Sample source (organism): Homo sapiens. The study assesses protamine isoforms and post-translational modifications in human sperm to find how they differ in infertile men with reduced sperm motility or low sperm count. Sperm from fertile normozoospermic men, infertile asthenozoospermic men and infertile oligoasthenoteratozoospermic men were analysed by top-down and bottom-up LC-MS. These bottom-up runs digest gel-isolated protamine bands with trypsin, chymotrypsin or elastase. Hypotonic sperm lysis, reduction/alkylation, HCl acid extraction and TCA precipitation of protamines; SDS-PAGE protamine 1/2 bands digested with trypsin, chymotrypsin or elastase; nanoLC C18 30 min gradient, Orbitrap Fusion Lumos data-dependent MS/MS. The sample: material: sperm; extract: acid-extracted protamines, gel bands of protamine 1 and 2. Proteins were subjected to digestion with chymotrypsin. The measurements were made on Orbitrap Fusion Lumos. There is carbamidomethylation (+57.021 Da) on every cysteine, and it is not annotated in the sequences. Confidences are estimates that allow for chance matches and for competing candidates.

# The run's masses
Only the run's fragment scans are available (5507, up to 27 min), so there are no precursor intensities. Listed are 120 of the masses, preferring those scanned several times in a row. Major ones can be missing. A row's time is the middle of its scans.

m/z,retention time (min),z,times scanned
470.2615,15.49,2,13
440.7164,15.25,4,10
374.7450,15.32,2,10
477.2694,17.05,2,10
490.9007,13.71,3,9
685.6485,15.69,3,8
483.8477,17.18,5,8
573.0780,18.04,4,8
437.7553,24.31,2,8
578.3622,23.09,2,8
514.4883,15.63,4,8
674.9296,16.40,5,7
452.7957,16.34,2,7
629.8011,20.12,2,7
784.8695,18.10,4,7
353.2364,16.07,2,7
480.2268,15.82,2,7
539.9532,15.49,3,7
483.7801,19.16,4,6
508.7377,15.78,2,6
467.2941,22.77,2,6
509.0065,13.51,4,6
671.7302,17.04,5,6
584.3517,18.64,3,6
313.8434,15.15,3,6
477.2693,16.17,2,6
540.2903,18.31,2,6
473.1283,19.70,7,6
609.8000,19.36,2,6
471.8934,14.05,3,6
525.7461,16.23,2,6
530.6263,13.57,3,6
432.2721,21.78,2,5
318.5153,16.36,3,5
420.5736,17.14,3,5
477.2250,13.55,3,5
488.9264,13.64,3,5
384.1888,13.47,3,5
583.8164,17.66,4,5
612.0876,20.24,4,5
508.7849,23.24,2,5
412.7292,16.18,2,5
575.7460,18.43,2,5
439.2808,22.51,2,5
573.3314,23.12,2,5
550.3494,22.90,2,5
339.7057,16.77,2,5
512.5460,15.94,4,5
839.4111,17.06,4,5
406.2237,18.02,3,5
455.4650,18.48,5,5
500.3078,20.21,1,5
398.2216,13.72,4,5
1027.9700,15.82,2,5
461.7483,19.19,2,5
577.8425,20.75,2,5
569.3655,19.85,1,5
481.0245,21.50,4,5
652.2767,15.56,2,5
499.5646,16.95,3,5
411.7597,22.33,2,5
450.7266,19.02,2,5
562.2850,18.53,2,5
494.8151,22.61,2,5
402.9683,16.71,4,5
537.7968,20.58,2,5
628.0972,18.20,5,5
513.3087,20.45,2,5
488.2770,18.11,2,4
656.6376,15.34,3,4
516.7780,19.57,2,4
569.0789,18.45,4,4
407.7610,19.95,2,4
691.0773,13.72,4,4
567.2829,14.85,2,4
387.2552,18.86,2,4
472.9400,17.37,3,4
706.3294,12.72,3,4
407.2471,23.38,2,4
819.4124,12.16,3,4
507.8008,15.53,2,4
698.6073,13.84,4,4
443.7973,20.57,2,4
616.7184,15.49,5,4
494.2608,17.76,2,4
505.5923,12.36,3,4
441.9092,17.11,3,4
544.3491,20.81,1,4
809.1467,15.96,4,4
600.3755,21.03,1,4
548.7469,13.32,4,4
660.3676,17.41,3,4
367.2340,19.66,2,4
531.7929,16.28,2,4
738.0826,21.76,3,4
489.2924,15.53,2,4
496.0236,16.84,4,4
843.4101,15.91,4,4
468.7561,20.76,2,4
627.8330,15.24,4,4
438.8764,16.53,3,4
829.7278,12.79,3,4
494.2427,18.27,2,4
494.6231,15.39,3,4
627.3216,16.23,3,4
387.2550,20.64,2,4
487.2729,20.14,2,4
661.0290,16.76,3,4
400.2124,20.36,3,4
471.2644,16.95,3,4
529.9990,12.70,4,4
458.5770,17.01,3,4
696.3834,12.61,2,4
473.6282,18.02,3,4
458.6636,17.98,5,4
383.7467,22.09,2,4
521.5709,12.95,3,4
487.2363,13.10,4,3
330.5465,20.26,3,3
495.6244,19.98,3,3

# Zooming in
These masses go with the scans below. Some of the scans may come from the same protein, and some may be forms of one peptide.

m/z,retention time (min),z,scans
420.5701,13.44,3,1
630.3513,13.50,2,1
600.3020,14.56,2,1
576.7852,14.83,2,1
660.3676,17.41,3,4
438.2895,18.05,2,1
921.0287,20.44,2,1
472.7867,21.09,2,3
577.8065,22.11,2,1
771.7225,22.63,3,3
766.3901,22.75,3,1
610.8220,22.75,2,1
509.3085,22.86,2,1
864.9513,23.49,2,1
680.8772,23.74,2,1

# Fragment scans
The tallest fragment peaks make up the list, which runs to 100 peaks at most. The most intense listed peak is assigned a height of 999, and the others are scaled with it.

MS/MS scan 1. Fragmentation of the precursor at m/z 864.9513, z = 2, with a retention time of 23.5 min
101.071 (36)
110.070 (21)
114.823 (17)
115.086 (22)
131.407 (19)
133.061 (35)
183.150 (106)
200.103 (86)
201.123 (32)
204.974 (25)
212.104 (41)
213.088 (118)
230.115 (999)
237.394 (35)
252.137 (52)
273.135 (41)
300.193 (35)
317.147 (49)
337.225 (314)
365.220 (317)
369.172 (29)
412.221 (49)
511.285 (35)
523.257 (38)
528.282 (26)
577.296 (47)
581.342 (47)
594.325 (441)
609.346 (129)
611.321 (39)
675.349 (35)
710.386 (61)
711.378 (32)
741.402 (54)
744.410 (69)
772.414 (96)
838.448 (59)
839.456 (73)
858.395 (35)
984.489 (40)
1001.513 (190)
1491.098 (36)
Leading candidate: AQTQSLVYPFPGPIPN [90%]
Protein: Beta-casein (CSN2, P02666, Bos taurus), a common contaminant
Fragment annotation: 101.071 = immonium Q | 133.061 = y1 | 200.103 = b2 | 201.123 = int(SL) | 212.104 = y2-H2O | 213.088 = y2-NH3 | 230.115 = y2 | 252.137 = int(PGP) | 300.193 = int(SLV) | 317.147 = int(TQS) | 365.220 = int(PGPI) | 577.296 = y6-NH3 | 594.325 = y6 | 609.346 = int(PFPGPI) | 611.321 = b6-H2O | 710.386 = b7-H2O | 741.402 = y7 | 838.448 = y8 | 984.489 = y9-NH3 | 1001.513 = y9

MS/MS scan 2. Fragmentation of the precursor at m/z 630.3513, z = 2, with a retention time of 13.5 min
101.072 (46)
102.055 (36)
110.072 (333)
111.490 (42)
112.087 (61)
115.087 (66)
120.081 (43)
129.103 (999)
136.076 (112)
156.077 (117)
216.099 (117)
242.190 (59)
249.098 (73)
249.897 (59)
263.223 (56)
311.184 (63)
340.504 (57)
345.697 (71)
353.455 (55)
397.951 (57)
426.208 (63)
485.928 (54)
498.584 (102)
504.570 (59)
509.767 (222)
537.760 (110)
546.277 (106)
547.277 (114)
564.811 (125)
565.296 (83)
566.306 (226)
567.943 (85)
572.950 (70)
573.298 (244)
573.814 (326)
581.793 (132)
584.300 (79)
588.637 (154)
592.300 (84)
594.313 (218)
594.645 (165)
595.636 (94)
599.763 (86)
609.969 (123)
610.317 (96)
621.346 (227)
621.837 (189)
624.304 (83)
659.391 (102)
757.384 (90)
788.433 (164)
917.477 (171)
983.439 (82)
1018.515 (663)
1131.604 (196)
Leading candidate: KLTEEEKNRL [99%]
Protein: Alpha-S2-casein (CSN1S2, P02663, Bos taurus), a common contaminant
Fragment annotation: 102.055 = immonium E | 112.087 = immonium R-NH3 | 242.190 = b2 | 509.767 = y8++ | 564.811 = b9++ | 566.306 = y9++ | 584.300 = b5-NH3 | 621.346 = precursor-H2O++ | 621.837 = precursor-NH3++ | 659.391 = y5 | 788.433 = y6 | 917.477 = y7 | 1018.515 = y8 | 1131.604 = y9

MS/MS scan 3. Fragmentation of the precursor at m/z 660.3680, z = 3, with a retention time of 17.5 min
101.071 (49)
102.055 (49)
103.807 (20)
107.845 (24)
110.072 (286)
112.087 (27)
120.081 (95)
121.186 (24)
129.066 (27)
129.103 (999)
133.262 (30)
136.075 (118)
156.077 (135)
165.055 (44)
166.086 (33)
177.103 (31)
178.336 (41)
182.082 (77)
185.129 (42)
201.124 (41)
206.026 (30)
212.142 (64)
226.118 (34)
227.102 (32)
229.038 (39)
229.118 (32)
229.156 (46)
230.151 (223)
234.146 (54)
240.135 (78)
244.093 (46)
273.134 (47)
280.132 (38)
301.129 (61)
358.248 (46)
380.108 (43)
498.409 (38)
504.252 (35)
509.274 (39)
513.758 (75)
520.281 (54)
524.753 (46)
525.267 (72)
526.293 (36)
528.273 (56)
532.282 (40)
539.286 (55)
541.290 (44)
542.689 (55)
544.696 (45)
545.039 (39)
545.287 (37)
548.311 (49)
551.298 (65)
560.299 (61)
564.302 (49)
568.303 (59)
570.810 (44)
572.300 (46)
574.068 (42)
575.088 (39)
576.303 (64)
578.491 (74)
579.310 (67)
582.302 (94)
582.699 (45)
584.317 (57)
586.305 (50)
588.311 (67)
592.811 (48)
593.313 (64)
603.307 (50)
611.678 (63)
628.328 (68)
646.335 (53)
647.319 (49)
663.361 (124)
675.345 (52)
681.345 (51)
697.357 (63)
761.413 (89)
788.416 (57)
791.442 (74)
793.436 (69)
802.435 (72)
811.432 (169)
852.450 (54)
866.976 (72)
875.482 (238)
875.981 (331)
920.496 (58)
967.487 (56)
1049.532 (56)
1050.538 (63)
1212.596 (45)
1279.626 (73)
Leading candidate: TKKTKLTEEEKNRLNF [99%]
Protein: Alpha-S2-casein (CSN1S2, P02663, Bos taurus), a common contaminant
Fragment annotation: 102.055 = immonium E | 112.087 = immonium R-NH3 | 120.081 = immonium F | 166.086 = y1 | 212.142 = b2-H2O | 230.151 = b2 | 280.132 = y2 | 358.248 = b3 | 525.267 = y8++ | 532.282 = y4-NH3 | 541.290 = y13+++ | 586.305 = b10-NH3++ | 646.335 = y5-NH3 | 663.361 = y5 | 791.442 = y6 | 802.435 = y13-H2O++ | 811.432 = y13++ | 866.976 = y14-NH3++ | 875.482 = y14++ | 875.981 = y14++ isotope | 920.496 = y7 | 1049.532 = y8 | 1050.538 = y8 isotope | 1279.626 = y10

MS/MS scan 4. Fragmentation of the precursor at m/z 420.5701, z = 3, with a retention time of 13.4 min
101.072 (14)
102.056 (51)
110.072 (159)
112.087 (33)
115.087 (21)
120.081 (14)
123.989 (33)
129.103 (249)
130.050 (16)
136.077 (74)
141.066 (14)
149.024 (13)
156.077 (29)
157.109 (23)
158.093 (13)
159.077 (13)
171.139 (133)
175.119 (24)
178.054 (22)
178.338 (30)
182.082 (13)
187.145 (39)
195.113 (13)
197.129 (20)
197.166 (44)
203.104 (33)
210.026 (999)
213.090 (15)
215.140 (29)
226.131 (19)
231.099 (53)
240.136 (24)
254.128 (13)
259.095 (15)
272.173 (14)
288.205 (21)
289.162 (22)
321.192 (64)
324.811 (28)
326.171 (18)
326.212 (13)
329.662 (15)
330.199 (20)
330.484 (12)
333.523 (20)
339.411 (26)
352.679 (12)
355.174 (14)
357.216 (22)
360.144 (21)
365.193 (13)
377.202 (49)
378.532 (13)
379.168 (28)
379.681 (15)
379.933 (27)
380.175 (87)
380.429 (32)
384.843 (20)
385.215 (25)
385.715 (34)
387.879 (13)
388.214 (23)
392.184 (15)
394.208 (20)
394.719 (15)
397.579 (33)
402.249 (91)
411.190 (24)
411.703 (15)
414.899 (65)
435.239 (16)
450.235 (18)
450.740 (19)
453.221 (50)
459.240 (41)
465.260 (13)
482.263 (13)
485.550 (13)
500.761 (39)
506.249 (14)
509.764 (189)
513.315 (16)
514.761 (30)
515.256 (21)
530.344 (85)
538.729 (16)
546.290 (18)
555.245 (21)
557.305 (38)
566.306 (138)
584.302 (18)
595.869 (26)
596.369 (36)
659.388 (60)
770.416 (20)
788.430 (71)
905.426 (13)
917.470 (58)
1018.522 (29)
Same neutral mass as scan 2, at another charge and at about the same time. The peaks in common include scan 2's y5, y6, y7, y8, y8++ and y9++.
Leading candidate: KLTEEEKNRL [99%]
Protein: Alpha-S2-casein (CSN1S2, P02663, Bos taurus), a common contaminant
Fragment annotation: 102.056 = immonium E | 112.087 = immonium R-NH3 | 288.205 = y2 | 321.192 = y5-H2O++ | 326.212 = b3-NH3 | 330.199 = y5++ | 360.144 = int(TEE) | 385.715 = y6-H2O++ | 394.719 = y6++ | 402.249 = y3 | 414.899 = precursor-NH3+++ | 450.235 = y7-H2O++ | 450.740 = y7-H2O++ isotope | 459.240 = y7++ | 500.761 = y8-H2O++ | 509.764 = y8++ | 513.315 = y4-NH3 | 530.344 = y4 | 557.305 = y9-H2O++ | 566.306 = y9++ | 584.302 = b5-NH3 | 659.388 = y5 | 770.416 = y6-H2O | 788.430 = y6 | 917.470 = y7 | 1018.522 = y8

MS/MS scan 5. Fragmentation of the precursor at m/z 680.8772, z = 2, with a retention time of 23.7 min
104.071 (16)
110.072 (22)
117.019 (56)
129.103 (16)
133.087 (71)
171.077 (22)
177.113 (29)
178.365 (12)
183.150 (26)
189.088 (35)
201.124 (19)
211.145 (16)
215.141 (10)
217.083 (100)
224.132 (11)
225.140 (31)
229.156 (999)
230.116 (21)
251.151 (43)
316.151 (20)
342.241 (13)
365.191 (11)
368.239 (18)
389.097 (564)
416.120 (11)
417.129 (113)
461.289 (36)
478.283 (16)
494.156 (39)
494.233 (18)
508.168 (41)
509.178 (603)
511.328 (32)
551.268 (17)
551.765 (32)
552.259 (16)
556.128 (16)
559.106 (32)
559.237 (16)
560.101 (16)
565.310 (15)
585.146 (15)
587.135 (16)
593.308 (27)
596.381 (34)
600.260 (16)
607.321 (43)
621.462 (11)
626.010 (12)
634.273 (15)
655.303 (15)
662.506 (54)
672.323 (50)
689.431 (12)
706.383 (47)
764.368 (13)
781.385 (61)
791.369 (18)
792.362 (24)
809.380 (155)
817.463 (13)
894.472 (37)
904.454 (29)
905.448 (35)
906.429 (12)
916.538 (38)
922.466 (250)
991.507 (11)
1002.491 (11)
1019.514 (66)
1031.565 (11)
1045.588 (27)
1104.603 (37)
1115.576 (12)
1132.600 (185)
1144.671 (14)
Leading candidate: TDVENLHLPLPL [99%]
Protein: Beta-casein (CSN2, P02666, Bos taurus), a common contaminant
Fragment annotation: 110.072 = immonium H | 189.088 = a2 | 211.145 = y2-H2O | 217.083 = b2 | 229.156 = y2 | 251.151 = int(LH) | 316.151 = b3 | 342.241 = y3 | 365.191 = int(NLH) | 461.289 = int(LHLP) | 494.233 = int(ENLH) | 559.237 = b5 | 655.303 = b6-NH3 | 672.323 = b6 | 689.431 = y6 | 781.385 = a7 | 791.369 = b7-H2O | 792.362 = b7-NH3 | 809.380 = b7 | 894.472 = a8 | 904.454 = b8-H2O | 905.448 = b8-NH3 | 922.466 = b8 | 1002.491 = b9-NH3 | 1019.514 = b9 | 1104.603 = a10 | 1115.576 = b10-NH3 | 1132.600 = b10 | 1144.671 = y10

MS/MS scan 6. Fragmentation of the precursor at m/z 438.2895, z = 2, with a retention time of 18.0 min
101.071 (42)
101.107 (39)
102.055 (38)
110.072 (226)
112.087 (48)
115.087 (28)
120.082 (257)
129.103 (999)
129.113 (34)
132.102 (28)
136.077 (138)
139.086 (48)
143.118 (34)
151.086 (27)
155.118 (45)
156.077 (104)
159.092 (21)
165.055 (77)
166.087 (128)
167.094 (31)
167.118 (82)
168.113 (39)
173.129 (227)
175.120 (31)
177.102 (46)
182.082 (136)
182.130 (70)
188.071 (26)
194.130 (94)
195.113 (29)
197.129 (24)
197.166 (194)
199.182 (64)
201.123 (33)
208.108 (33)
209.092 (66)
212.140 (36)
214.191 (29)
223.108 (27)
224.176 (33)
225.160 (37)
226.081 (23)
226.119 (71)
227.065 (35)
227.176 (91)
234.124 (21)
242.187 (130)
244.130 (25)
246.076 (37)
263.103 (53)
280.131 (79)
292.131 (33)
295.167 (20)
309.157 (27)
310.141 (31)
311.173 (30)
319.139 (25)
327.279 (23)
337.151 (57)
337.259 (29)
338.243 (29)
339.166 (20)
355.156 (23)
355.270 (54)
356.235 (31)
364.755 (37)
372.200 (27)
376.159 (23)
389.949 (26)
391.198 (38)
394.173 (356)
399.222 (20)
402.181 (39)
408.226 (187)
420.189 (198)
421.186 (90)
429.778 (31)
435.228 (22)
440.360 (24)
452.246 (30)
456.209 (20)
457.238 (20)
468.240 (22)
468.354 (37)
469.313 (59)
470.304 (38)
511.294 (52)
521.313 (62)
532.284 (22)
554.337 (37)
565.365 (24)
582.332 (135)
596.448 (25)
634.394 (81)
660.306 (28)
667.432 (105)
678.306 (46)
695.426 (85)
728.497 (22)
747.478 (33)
Leading candidate: KIIIKNF [99%]
Protein: Prolactin-inducible protein (PIP, P12273)
Fragment annotation: 101.107 = a1 | 120.082 = immonium F | 166.087 = y1 | 214.191 = a2 | 224.176 = b2-H2O | 225.160 = b2-NH3 | 242.187 = b2 | 263.103 = y2-NH3 | 280.131 = y2 | 327.279 = a3 | 337.259 = b3-H2O | 338.243 = b3-NH3 | 355.270 = b3 | 391.198 = y3-NH3 | 408.226 = y3 | 429.778 = precursor-NH3++ | 440.360 = a4 | 468.354 = b4 | 469.313 = int(IIKN) | 521.313 = y4 | 596.448 = b5 | 634.394 = y5 | 747.478 = y6

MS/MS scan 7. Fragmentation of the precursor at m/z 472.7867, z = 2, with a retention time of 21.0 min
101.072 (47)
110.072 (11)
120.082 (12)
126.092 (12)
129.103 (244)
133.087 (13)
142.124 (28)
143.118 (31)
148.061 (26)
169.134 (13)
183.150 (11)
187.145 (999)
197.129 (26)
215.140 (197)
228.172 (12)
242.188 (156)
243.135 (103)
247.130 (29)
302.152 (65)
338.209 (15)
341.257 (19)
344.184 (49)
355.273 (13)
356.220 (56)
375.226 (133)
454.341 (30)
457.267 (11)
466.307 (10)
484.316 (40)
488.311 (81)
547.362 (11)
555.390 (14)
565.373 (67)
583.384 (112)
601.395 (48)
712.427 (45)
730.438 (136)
Leading candidate: TIEILKVE [99%]
Protein: Prolactin-inducible protein (PIP, P12273)
Fragment annotation: 148.061 = y1 | 187.145 = a2 | 197.129 = b2-H2O | 215.140 = b2 | 228.172 = int(KV) | 242.188 = int(LK) | 243.135 = int(IE) | 247.130 = y2 | 338.209 = int(IEI-H2O) | 341.257 = int(LKV) | 344.184 = b3 | 355.273 = int(ILK) | 356.220 = int(IEI) | 375.226 = y3 | 454.341 = int(ILKV) | 457.267 = b4 | 484.316 = int(EILK) | 488.311 = y4 | 583.384 = y5-H2O | 601.395 = y5 | 712.427 = y6-H2O | 730.438 = y6

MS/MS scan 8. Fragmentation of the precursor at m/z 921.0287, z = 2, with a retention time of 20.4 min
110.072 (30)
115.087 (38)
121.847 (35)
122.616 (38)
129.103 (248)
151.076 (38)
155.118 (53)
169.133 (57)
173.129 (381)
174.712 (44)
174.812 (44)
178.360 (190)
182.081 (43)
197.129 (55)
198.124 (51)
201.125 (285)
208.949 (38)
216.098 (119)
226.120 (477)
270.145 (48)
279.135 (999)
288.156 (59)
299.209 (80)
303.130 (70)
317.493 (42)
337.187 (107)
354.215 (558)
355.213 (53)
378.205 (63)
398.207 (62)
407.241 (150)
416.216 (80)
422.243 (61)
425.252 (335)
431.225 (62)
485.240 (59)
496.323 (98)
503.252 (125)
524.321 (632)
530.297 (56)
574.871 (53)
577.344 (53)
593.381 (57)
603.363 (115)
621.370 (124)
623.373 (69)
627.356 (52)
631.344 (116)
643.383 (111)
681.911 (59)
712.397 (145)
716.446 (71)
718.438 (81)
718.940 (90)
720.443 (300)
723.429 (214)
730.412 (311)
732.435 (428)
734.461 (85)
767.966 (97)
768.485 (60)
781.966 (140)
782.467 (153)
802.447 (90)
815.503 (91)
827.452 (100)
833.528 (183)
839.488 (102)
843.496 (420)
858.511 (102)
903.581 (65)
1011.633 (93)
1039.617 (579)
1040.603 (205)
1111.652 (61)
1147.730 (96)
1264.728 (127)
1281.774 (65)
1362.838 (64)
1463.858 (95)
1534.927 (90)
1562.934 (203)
Leading candidate: SLSQSKVLPVPQKAVPY [99%]
Protein: Beta-casein (CSN2, P02666, Bos taurus), a common contaminant
Fragment annotation: 169.133 = int(PV-CO) | 173.129 = a2 | 182.081 = y1 | 197.129 = int(PV) | 198.124 = int(PQ-CO) | 201.125 = b2 | 216.098 = int(SQ) | 226.120 = int(PQ) | 270.145 = b3-H2O | 279.135 = y2 | 288.156 = b3 | 299.209 = int(KAV) | 303.130 = int(SQS) | 354.215 = int(PQK) | 378.205 = y3 | 398.207 = b4-H2O | 416.216 = b4 | 422.243 = int(PVPQ) | 425.252 = int(PQKA) | 431.225 = int(SQSK) | 485.240 = b5-H2O | 503.252 = b5 | 524.321 = int(PQKAV) | 577.344 = y5 | 621.370 = int(PVPQKA) | 631.344 = b6 | 712.397 = b7-H2O | 723.429 = b14-H2O++ | 730.412 = b7 | 732.435 = b14++ | 781.966 = b15++ | 782.467 = b15++ isotope | 802.447 = y7 | 815.503 = a8 | 843.496 = b8 | 1039.617 = b10 | 1111.652 = y10 | 1264.728 = b12 | 1463.858 = b14 | 1562.934 = b15

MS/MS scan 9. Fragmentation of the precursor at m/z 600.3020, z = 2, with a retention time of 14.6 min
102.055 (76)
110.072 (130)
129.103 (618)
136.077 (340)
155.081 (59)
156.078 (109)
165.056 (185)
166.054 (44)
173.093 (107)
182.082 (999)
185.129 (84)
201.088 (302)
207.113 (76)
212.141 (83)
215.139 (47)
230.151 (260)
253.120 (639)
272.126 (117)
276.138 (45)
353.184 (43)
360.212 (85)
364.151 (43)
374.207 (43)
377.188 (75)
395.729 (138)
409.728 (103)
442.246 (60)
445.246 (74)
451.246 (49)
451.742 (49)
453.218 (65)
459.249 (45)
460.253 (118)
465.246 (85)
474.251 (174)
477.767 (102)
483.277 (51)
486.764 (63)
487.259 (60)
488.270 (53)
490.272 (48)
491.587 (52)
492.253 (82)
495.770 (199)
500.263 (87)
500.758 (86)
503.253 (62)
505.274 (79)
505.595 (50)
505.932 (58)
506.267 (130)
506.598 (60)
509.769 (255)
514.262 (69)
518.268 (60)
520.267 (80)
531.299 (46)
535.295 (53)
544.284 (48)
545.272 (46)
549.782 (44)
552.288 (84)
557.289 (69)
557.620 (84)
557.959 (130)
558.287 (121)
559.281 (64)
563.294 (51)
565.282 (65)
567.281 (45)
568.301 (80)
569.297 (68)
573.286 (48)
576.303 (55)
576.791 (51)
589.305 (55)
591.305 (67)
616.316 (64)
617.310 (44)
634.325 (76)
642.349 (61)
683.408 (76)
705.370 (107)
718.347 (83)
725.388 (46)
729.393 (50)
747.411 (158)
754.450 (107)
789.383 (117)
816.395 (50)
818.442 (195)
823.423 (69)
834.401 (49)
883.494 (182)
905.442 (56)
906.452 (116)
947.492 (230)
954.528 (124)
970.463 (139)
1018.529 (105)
Leading candidate: TKM(+15.99)KEIAEAY [99%]
Protein: Heat shock-related 70 kDa protein 2 (HSPA2, P54652) (or a close relative)
Fragment annotation: 102.055 = immonium E | 136.077 = immonium Y | 173.093 = int(AE-CO) | 182.082 = y1 | 185.129 = int(IA) | 201.088 = int(AE) | 212.141 = b2-H2O | 230.151 = b2 | 253.120 = y2 | 272.126 = int(AEA) | 276.138 = int(KM(+15.99)) | 364.151 = y3-H2O | 374.207 = b6++ | 377.188 = b3 | 409.728 = b7++ | 465.246 = b8-H2O++ | 474.251 = b8++ | 500.758 = b9-H2O++ | 509.769 = b9++ | 518.268 = int(M(+15.99)KEI) | 549.782 = y9++ | 591.305 = precursor-H2O++ | 616.316 = b5-H2O | 634.325 = b5 | 683.408 = b6-CH4SO | 729.393 = b6-H2O | 747.411 = b6 | 754.450 = b7-CH4SO | 818.442 = b7 | 823.423 = y7 | 883.494 = b8-CH4SO | 947.492 = b8 | 954.528 = b9-CH4SO | 970.463 = y8 | 1018.529 = b9

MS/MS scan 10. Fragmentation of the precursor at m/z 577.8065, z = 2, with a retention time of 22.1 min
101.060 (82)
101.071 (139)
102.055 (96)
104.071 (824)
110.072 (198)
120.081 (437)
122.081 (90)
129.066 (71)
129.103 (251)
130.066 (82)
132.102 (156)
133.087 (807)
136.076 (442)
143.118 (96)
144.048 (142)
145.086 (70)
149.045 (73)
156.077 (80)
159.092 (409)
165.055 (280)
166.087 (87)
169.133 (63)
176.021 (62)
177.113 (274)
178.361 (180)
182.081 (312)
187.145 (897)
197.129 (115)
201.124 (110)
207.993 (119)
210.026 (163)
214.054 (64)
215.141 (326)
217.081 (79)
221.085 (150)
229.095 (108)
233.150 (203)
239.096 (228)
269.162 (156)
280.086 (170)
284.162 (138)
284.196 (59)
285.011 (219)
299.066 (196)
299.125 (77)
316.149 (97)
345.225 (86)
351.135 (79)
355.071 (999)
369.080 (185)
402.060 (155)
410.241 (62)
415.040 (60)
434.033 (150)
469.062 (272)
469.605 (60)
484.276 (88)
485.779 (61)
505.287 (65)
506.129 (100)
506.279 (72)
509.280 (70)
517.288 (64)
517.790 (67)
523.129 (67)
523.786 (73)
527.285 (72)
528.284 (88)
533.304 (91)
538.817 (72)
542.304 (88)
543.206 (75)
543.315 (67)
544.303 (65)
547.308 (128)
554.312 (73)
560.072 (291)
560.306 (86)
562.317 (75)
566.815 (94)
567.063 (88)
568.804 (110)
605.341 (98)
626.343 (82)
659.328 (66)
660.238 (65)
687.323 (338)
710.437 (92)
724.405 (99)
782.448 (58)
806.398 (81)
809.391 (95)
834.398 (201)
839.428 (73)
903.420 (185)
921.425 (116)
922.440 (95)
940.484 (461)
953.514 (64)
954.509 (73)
Leading candidate: TLTDVENLHL [98%]
Protein: Beta-casein (CSN2, P02666, Bos taurus), a common contaminant
Fragment annotation: 102.055 = immonium E | 110.072 = immonium H | 132.102 = y1 | 187.145 = a2 | 197.129 = b2-H2O | 215.141 = b2 | 269.162 = y2 | 527.285 = y9++ | 568.804 = precursor-H2O++ | 659.328 = b6 | 724.405 = y6 | 839.428 = y7 | 940.484 = y8

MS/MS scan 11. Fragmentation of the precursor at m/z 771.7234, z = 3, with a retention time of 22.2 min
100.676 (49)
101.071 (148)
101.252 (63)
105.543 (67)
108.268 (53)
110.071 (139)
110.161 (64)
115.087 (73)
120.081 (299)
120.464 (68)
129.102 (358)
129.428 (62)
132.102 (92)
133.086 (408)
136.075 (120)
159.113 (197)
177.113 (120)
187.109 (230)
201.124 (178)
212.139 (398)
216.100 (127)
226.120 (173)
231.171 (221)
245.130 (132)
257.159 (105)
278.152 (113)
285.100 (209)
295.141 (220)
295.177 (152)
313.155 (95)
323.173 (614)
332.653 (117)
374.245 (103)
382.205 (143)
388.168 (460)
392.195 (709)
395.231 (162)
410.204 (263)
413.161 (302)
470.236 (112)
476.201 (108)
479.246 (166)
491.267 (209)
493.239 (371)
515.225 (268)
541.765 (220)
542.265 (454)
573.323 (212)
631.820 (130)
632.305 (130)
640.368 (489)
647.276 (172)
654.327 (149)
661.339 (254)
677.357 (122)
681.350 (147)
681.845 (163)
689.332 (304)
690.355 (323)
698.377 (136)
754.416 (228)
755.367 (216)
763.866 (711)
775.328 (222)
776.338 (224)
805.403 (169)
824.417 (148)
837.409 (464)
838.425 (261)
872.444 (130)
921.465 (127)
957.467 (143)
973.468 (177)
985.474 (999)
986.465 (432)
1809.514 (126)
Leading candidate: M(+15.99)HQPHQPLPPTVM(+15.99)FPPQSVL [99%]
Protein: Beta-casein (CSN2, P02666, Bos taurus), a common contaminant
Fragment annotation: 101.071 = immonium Q | 110.071 = immonium H | 120.081 = immonium F | 132.102 = y1 | 231.171 = y2 | 285.100 = b2 | 323.173 = int(PPQ) | 388.168 = b6++ | 395.231 = int(PPTV) | 410.204 = int(PPQS) | 413.161 = b3 | 493.239 = b8++ | 541.765 = b9++ | 542.265 = int(PPTVM(+15.99)) | 631.820 = b11-H2O++ | 632.305 = b11-NH3++ | 640.368 = y6 | 647.276 = b5 | 681.350 = b12-H2O++ | 681.845 = b12-NH3++ | 689.332 = int(PPTVM(+15.99)F) | 690.355 = b12++ | 755.367 = b13-NH3++ | 763.866 = b13++ | 775.328 = b6 | 776.338 = b6 isotope | 837.409 = b14++ | 921.465 = b8-CH4SO | 985.474 = b8

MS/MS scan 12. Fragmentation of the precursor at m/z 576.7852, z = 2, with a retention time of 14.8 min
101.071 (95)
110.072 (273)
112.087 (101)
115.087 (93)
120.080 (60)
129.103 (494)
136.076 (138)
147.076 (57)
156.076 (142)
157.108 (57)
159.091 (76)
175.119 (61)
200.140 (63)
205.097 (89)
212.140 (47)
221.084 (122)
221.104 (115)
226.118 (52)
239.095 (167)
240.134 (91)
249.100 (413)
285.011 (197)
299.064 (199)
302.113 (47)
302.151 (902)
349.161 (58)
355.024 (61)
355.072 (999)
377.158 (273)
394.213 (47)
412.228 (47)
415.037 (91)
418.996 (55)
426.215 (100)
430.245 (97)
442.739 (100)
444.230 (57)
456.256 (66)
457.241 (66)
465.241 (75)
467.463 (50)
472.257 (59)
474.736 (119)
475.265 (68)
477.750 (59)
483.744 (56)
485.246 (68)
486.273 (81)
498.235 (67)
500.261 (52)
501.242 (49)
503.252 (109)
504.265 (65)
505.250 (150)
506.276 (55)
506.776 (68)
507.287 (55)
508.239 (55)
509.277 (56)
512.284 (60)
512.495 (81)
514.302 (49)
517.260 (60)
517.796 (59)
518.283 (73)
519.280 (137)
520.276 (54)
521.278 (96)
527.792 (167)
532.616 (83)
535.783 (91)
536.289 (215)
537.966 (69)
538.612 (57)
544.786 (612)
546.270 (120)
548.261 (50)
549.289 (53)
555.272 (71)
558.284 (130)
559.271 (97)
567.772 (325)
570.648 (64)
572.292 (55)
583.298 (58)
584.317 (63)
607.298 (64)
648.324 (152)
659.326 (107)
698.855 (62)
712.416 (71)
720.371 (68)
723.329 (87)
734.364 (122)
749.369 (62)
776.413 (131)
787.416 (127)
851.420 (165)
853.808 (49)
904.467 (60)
Leading candidate: (-17.03)-QHQKAM(+15.99)KPW [99%]
Protein: Alpha-S2-casein (CSN1S2, P02663, Bos taurus), a common contaminant
Fragment annotation: 101.071 = immonium Q | 110.072 = immonium H | 159.091 = immonium W | 205.097 = y1 | 221.104 = a2 | 249.100 = b2 | 302.151 = y2 | 349.161 = a3 | 377.158 = b3 | 426.215 = b7++ | 430.245 = y3 | 444.230 = y7-NH3++ | 474.736 = b8++ | 505.250 = b4 | 521.278 = y8++ | 544.786 = precursor-CH4SO++ | 558.284 = b5-H2O | 559.271 = b5-NH3 | 567.772 = precursor-H2O++ | 584.317 = y5-CH4SO | 648.324 = y5 | 659.326 = b6-CH4SO | 712.416 = y6-CH4SO | 723.329 = b6 | 776.413 = y6 | 851.420 = b7 | 904.467 = y7

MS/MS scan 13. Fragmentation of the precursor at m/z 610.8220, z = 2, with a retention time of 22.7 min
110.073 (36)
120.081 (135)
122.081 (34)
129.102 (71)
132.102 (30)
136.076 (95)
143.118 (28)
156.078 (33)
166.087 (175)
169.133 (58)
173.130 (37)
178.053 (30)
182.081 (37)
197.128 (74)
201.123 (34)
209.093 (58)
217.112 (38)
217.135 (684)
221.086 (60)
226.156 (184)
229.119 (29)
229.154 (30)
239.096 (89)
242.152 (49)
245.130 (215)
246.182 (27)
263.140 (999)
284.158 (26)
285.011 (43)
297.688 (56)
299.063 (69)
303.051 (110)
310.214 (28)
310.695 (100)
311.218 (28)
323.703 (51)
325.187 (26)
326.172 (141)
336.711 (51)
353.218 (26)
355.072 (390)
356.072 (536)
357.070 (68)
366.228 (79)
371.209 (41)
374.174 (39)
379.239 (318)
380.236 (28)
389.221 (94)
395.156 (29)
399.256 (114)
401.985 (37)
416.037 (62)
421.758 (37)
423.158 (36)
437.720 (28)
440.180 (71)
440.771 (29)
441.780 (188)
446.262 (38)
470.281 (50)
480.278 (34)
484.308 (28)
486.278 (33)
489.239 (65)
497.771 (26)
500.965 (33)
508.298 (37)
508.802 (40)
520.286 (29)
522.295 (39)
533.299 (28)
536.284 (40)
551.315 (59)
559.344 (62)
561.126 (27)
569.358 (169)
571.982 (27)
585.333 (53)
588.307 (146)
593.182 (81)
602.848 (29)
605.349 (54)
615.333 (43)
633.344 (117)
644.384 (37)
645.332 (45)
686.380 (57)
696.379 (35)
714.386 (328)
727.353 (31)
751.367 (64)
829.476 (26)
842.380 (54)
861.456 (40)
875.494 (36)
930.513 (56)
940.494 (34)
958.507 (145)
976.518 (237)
Leading candidate: PFPKYPVEPF [99%]
Protein: Beta-casein (CSN2, P02666, Bos taurus), a common contaminant
Fragment annotation: 120.081 = immonium F | 136.076 = immonium Y | 166.087 = y1 | 217.135 = a2 | 245.130 = b2 | 263.140 = y2 | 326.172 = int(PVE) | 374.174 = y3-H2O | 389.221 = int(PKY) | 470.281 = b4 | 486.278 = int(PKYP) | 489.239 = int(YPVE) | 588.307 = y5 | 605.349 = a5 | 615.333 = b5-H2O | 633.344 = b5 | 714.386 = int(PKYPVE) | 751.367 = y6 | 861.456 = y7-H2O | 930.513 = a8 | 940.494 = b8-H2O | 958.507 = b8 | 976.518 = y8

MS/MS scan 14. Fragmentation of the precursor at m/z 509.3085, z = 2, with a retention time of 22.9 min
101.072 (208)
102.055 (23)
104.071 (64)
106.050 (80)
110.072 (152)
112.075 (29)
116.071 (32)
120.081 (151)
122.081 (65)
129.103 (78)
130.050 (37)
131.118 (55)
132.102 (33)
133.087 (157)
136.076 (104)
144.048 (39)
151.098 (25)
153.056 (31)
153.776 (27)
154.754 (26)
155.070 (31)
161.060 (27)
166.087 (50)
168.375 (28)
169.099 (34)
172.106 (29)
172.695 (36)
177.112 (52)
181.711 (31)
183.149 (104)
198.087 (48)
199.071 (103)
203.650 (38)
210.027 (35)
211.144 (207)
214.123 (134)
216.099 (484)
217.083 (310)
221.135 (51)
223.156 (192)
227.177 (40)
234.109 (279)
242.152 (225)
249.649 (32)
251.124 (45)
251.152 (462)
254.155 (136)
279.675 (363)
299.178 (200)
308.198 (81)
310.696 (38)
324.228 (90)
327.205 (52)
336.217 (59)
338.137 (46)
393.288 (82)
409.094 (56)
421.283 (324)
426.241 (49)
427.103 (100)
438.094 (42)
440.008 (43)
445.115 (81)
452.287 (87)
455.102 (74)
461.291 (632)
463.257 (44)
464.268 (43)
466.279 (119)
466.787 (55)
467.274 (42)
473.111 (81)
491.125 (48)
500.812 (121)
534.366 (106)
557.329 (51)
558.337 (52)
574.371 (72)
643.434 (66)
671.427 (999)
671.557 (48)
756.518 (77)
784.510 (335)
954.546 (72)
Leading candidate: HLPLPLLQS [99%]
Protein: Beta-casein (CSN2, P02666, Bos taurus), a common contaminant
Fragment annotation: 101.072 = immonium Q | 106.050 = y1 | 110.072 = immonium H | 183.149 = int(LP-CO) | 211.144 = int(LP) | 216.099 = y2-H2O | 217.083 = y2-NH3 | 223.156 = a2 | 227.177 = int(LL) | 234.109 = y2 | 242.152 = int(LQ) | 251.152 = b2 | 279.675 = b5++ | 308.198 = int(PLP) | 324.228 = int(LPL) | 336.217 = b6++ | 421.283 = int(LPLP) | 452.287 = int(PLLQ) | 461.291 = b4 | 534.366 = int(PLPLL) | 557.329 = y5 | 558.337 = b5 | 643.434 = a6 | 671.427 = b6 | 756.518 = a7 | 784.510 = b7

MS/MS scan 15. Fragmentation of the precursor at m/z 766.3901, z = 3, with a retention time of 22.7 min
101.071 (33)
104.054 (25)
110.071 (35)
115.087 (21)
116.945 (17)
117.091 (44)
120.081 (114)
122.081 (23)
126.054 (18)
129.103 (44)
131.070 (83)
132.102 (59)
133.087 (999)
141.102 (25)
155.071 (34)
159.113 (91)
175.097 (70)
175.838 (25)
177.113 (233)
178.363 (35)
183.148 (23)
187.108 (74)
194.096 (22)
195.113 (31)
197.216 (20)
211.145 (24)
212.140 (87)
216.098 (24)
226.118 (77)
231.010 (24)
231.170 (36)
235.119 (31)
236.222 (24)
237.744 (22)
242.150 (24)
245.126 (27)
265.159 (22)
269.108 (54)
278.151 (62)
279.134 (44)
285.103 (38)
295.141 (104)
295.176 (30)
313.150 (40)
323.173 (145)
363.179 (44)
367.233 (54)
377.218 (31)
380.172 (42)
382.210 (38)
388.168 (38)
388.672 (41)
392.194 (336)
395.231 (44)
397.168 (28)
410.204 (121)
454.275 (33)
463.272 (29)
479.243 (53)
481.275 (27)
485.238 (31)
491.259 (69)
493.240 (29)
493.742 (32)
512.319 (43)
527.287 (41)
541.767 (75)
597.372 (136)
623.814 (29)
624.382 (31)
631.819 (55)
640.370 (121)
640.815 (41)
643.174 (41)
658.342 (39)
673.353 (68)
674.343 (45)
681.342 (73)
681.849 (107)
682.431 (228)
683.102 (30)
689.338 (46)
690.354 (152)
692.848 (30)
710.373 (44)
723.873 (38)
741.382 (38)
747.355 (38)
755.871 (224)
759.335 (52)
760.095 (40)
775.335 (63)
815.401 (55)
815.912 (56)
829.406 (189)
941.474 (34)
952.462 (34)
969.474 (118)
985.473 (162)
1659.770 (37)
Relative to scan 11, the neutral mass is about 16.00 Da lighter. Recurring here: scan 11's b6++, b8, b8++, b9++, b12++, y1, y2 and y6. Shifted by that mass, divided by the ion's charge: scan 11's b13++ to 755.871, b14++ to 829.406.
Leading candidate: M(+15.99)HQPHQPLPPTVMFPPQSVL [90%]
Protein: Beta-casein (CSN2, P02666, Bos taurus), a common contaminant
Fragment annotation: 101.071 = immonium Q | 104.054 = immonium M | 110.071 = immonium H | 120.081 = immonium F | 132.102 = y1 | 231.170 = y2 | 285.103 = b2 | 295.141 = int(PQS-H2O) | 313.150 = int(PQS) | 323.173 = int(PPQ) | 363.179 = int(HQP) | 388.168 = b6++ | 395.231 = int(PPTV) | 410.204 = int(PPQS) | 493.240 = b8++ | 493.742 = b8++ isotope | 541.767 = b9++ | 631.819 = b11-H2O++ | 640.370 = y6 | 640.815 = b11++ | 681.342 = b12-H2O++ | 681.849 = b12-H2O++ isotope | 690.354 = b12++ | 747.355 = b13-NH3++ | 755.871 = b13++ | 775.335 = b6 | 829.406 = b14++ | 985.473 = b8

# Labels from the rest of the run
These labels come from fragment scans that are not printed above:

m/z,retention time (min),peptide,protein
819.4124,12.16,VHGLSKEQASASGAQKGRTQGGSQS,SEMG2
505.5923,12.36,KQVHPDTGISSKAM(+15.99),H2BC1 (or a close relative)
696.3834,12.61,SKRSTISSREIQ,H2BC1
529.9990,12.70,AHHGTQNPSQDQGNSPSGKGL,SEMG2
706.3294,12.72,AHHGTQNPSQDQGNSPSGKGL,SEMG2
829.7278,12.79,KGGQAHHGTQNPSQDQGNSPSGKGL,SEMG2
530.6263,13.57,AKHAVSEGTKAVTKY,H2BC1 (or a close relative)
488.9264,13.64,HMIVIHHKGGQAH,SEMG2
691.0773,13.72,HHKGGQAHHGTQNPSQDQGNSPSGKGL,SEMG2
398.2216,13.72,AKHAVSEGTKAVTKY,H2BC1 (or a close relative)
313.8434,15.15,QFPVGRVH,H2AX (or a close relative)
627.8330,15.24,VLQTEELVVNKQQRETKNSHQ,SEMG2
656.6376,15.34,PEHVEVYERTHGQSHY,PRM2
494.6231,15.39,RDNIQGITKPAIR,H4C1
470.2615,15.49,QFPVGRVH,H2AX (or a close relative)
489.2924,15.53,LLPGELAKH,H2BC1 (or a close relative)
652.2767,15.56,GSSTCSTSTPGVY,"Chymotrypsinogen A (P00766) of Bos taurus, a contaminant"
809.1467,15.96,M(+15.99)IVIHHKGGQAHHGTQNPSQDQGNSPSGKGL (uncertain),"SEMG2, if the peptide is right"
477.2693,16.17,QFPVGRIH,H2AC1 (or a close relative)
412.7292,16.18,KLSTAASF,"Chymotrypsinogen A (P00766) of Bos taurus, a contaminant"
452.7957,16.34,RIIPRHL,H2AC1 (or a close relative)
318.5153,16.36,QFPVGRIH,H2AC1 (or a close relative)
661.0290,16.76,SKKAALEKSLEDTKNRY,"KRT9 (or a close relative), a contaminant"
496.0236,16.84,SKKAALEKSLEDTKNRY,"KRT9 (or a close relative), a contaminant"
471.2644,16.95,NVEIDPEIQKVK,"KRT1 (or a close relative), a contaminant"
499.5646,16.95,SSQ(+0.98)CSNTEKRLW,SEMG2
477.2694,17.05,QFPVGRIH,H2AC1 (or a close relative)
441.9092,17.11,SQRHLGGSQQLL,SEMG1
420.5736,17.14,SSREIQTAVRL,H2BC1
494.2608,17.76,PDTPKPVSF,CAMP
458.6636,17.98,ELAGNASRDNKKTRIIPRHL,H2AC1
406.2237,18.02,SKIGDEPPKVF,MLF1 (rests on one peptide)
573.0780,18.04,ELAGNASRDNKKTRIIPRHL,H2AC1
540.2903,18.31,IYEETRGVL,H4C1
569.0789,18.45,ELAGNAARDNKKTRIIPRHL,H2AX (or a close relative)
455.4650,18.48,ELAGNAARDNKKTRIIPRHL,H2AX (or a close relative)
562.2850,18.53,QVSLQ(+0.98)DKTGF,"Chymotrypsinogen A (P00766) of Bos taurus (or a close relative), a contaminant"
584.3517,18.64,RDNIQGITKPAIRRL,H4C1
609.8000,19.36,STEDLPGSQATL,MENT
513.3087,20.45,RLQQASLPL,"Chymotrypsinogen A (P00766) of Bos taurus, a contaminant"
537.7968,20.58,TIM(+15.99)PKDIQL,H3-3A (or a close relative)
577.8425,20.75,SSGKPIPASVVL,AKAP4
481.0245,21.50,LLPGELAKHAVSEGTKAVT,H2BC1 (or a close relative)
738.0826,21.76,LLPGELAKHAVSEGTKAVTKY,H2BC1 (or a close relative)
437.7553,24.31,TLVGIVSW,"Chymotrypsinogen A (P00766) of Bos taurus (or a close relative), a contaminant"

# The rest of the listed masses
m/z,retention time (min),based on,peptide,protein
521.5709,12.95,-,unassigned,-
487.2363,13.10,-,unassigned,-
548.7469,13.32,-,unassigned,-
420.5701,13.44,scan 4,KLTEEEKNRL,"CSN1S2 of Bos taurus, a contaminant"
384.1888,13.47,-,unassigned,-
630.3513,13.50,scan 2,KLTEEEKNRL,"CSN1S2 of Bos taurus, a contaminant"
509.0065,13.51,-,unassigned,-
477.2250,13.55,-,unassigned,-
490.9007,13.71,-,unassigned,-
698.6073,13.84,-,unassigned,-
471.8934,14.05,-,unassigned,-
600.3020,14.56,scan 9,TKM(+15.99)KEIAEAY,HSPA2 (or a close relative)
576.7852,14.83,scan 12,(-17.03)-QHQKAM(+15.99)KPW,"CSN1S2 of Bos taurus, a contaminant"
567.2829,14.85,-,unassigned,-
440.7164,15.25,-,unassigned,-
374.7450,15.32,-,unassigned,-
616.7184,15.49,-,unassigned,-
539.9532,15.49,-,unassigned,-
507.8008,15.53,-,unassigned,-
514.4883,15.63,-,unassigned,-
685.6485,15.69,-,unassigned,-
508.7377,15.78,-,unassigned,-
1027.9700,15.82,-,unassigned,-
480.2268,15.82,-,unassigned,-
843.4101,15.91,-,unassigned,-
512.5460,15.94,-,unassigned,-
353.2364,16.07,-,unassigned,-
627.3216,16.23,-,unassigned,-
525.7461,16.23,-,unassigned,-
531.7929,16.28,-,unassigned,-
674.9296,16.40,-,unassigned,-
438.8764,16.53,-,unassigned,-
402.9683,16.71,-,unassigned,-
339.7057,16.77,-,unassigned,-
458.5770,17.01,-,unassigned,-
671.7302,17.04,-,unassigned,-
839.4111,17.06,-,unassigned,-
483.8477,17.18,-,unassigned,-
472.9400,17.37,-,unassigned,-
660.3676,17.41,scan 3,TKKTKLTEEEKNRLNF,"CSN1S2 of Bos taurus, a contaminant"
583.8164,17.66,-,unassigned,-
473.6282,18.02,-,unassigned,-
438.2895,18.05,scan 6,KIIIKNF,PIP
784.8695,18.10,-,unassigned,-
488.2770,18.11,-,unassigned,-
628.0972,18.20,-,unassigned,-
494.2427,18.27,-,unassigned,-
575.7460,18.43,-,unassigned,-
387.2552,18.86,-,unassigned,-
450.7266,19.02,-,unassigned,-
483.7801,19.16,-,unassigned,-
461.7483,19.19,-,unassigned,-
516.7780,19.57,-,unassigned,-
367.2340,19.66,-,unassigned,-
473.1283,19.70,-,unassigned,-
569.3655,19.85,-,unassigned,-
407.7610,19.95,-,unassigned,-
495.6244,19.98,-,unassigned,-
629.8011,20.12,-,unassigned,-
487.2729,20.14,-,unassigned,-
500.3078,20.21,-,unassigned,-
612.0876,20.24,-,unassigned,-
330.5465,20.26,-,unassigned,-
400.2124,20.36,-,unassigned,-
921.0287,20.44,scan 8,SLSQSKVLPVPQKAVPY,"CSN2 of Bos taurus, a contaminant"
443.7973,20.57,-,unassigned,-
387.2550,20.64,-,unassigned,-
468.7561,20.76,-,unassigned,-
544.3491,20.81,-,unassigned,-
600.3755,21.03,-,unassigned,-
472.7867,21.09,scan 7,TIEILKVE,PIP
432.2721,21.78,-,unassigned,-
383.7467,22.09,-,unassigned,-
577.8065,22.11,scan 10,TLTDVENLHL,"CSN2 of Bos taurus, a contaminant"
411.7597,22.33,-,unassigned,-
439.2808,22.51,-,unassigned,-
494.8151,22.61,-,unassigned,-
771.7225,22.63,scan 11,M(+15.99)HQPHQPLPPTVM(+15.99)FPPQSVL,"CSN2 of Bos taurus, a contaminant"
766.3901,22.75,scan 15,M(+15.99)HQPHQPLPPTVMFPPQSVL,"CSN2 of Bos taurus, a contaminant"
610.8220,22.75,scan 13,PFPKYPVEPF,"CSN2 of Bos taurus, a contaminant"
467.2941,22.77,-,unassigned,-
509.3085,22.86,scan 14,HLPLPLLQS,"CSN2 of Bos taurus, a contaminant"
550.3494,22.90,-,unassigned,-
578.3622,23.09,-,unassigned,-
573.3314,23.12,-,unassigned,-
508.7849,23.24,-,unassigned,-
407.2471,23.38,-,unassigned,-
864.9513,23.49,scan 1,AQTQSLVYPFPGPIPN,"CSN2 of Bos taurus, a contaminant"
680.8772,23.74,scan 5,TDVENLHLPLPL,"CSN2 of Bos taurus, a contaminant"

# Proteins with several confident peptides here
- Scans 1, 5, 8, 10, 11, 13, 14 and 15: 7 peptides of Beta-casein (CSN2, P02666, Bos taurus), a common contaminant. These scans cover residues 68-83, 125-134, 141-157 and 159-195 of its 224 residues.
- Scans 2, 3, 4 and 12: 3 peptides of Alpha-S2-casein (CSN1S2, P02663, Bos taurus), a common contaminant. These scans cover residues 163-178 and 200-208 of its 222 residues.
- Scans 6 and 7: 2 peptides of Prolactin-inducible protein (PIP, P12273). These scans cover residues 34-40 and 139-146 of its 146 residues.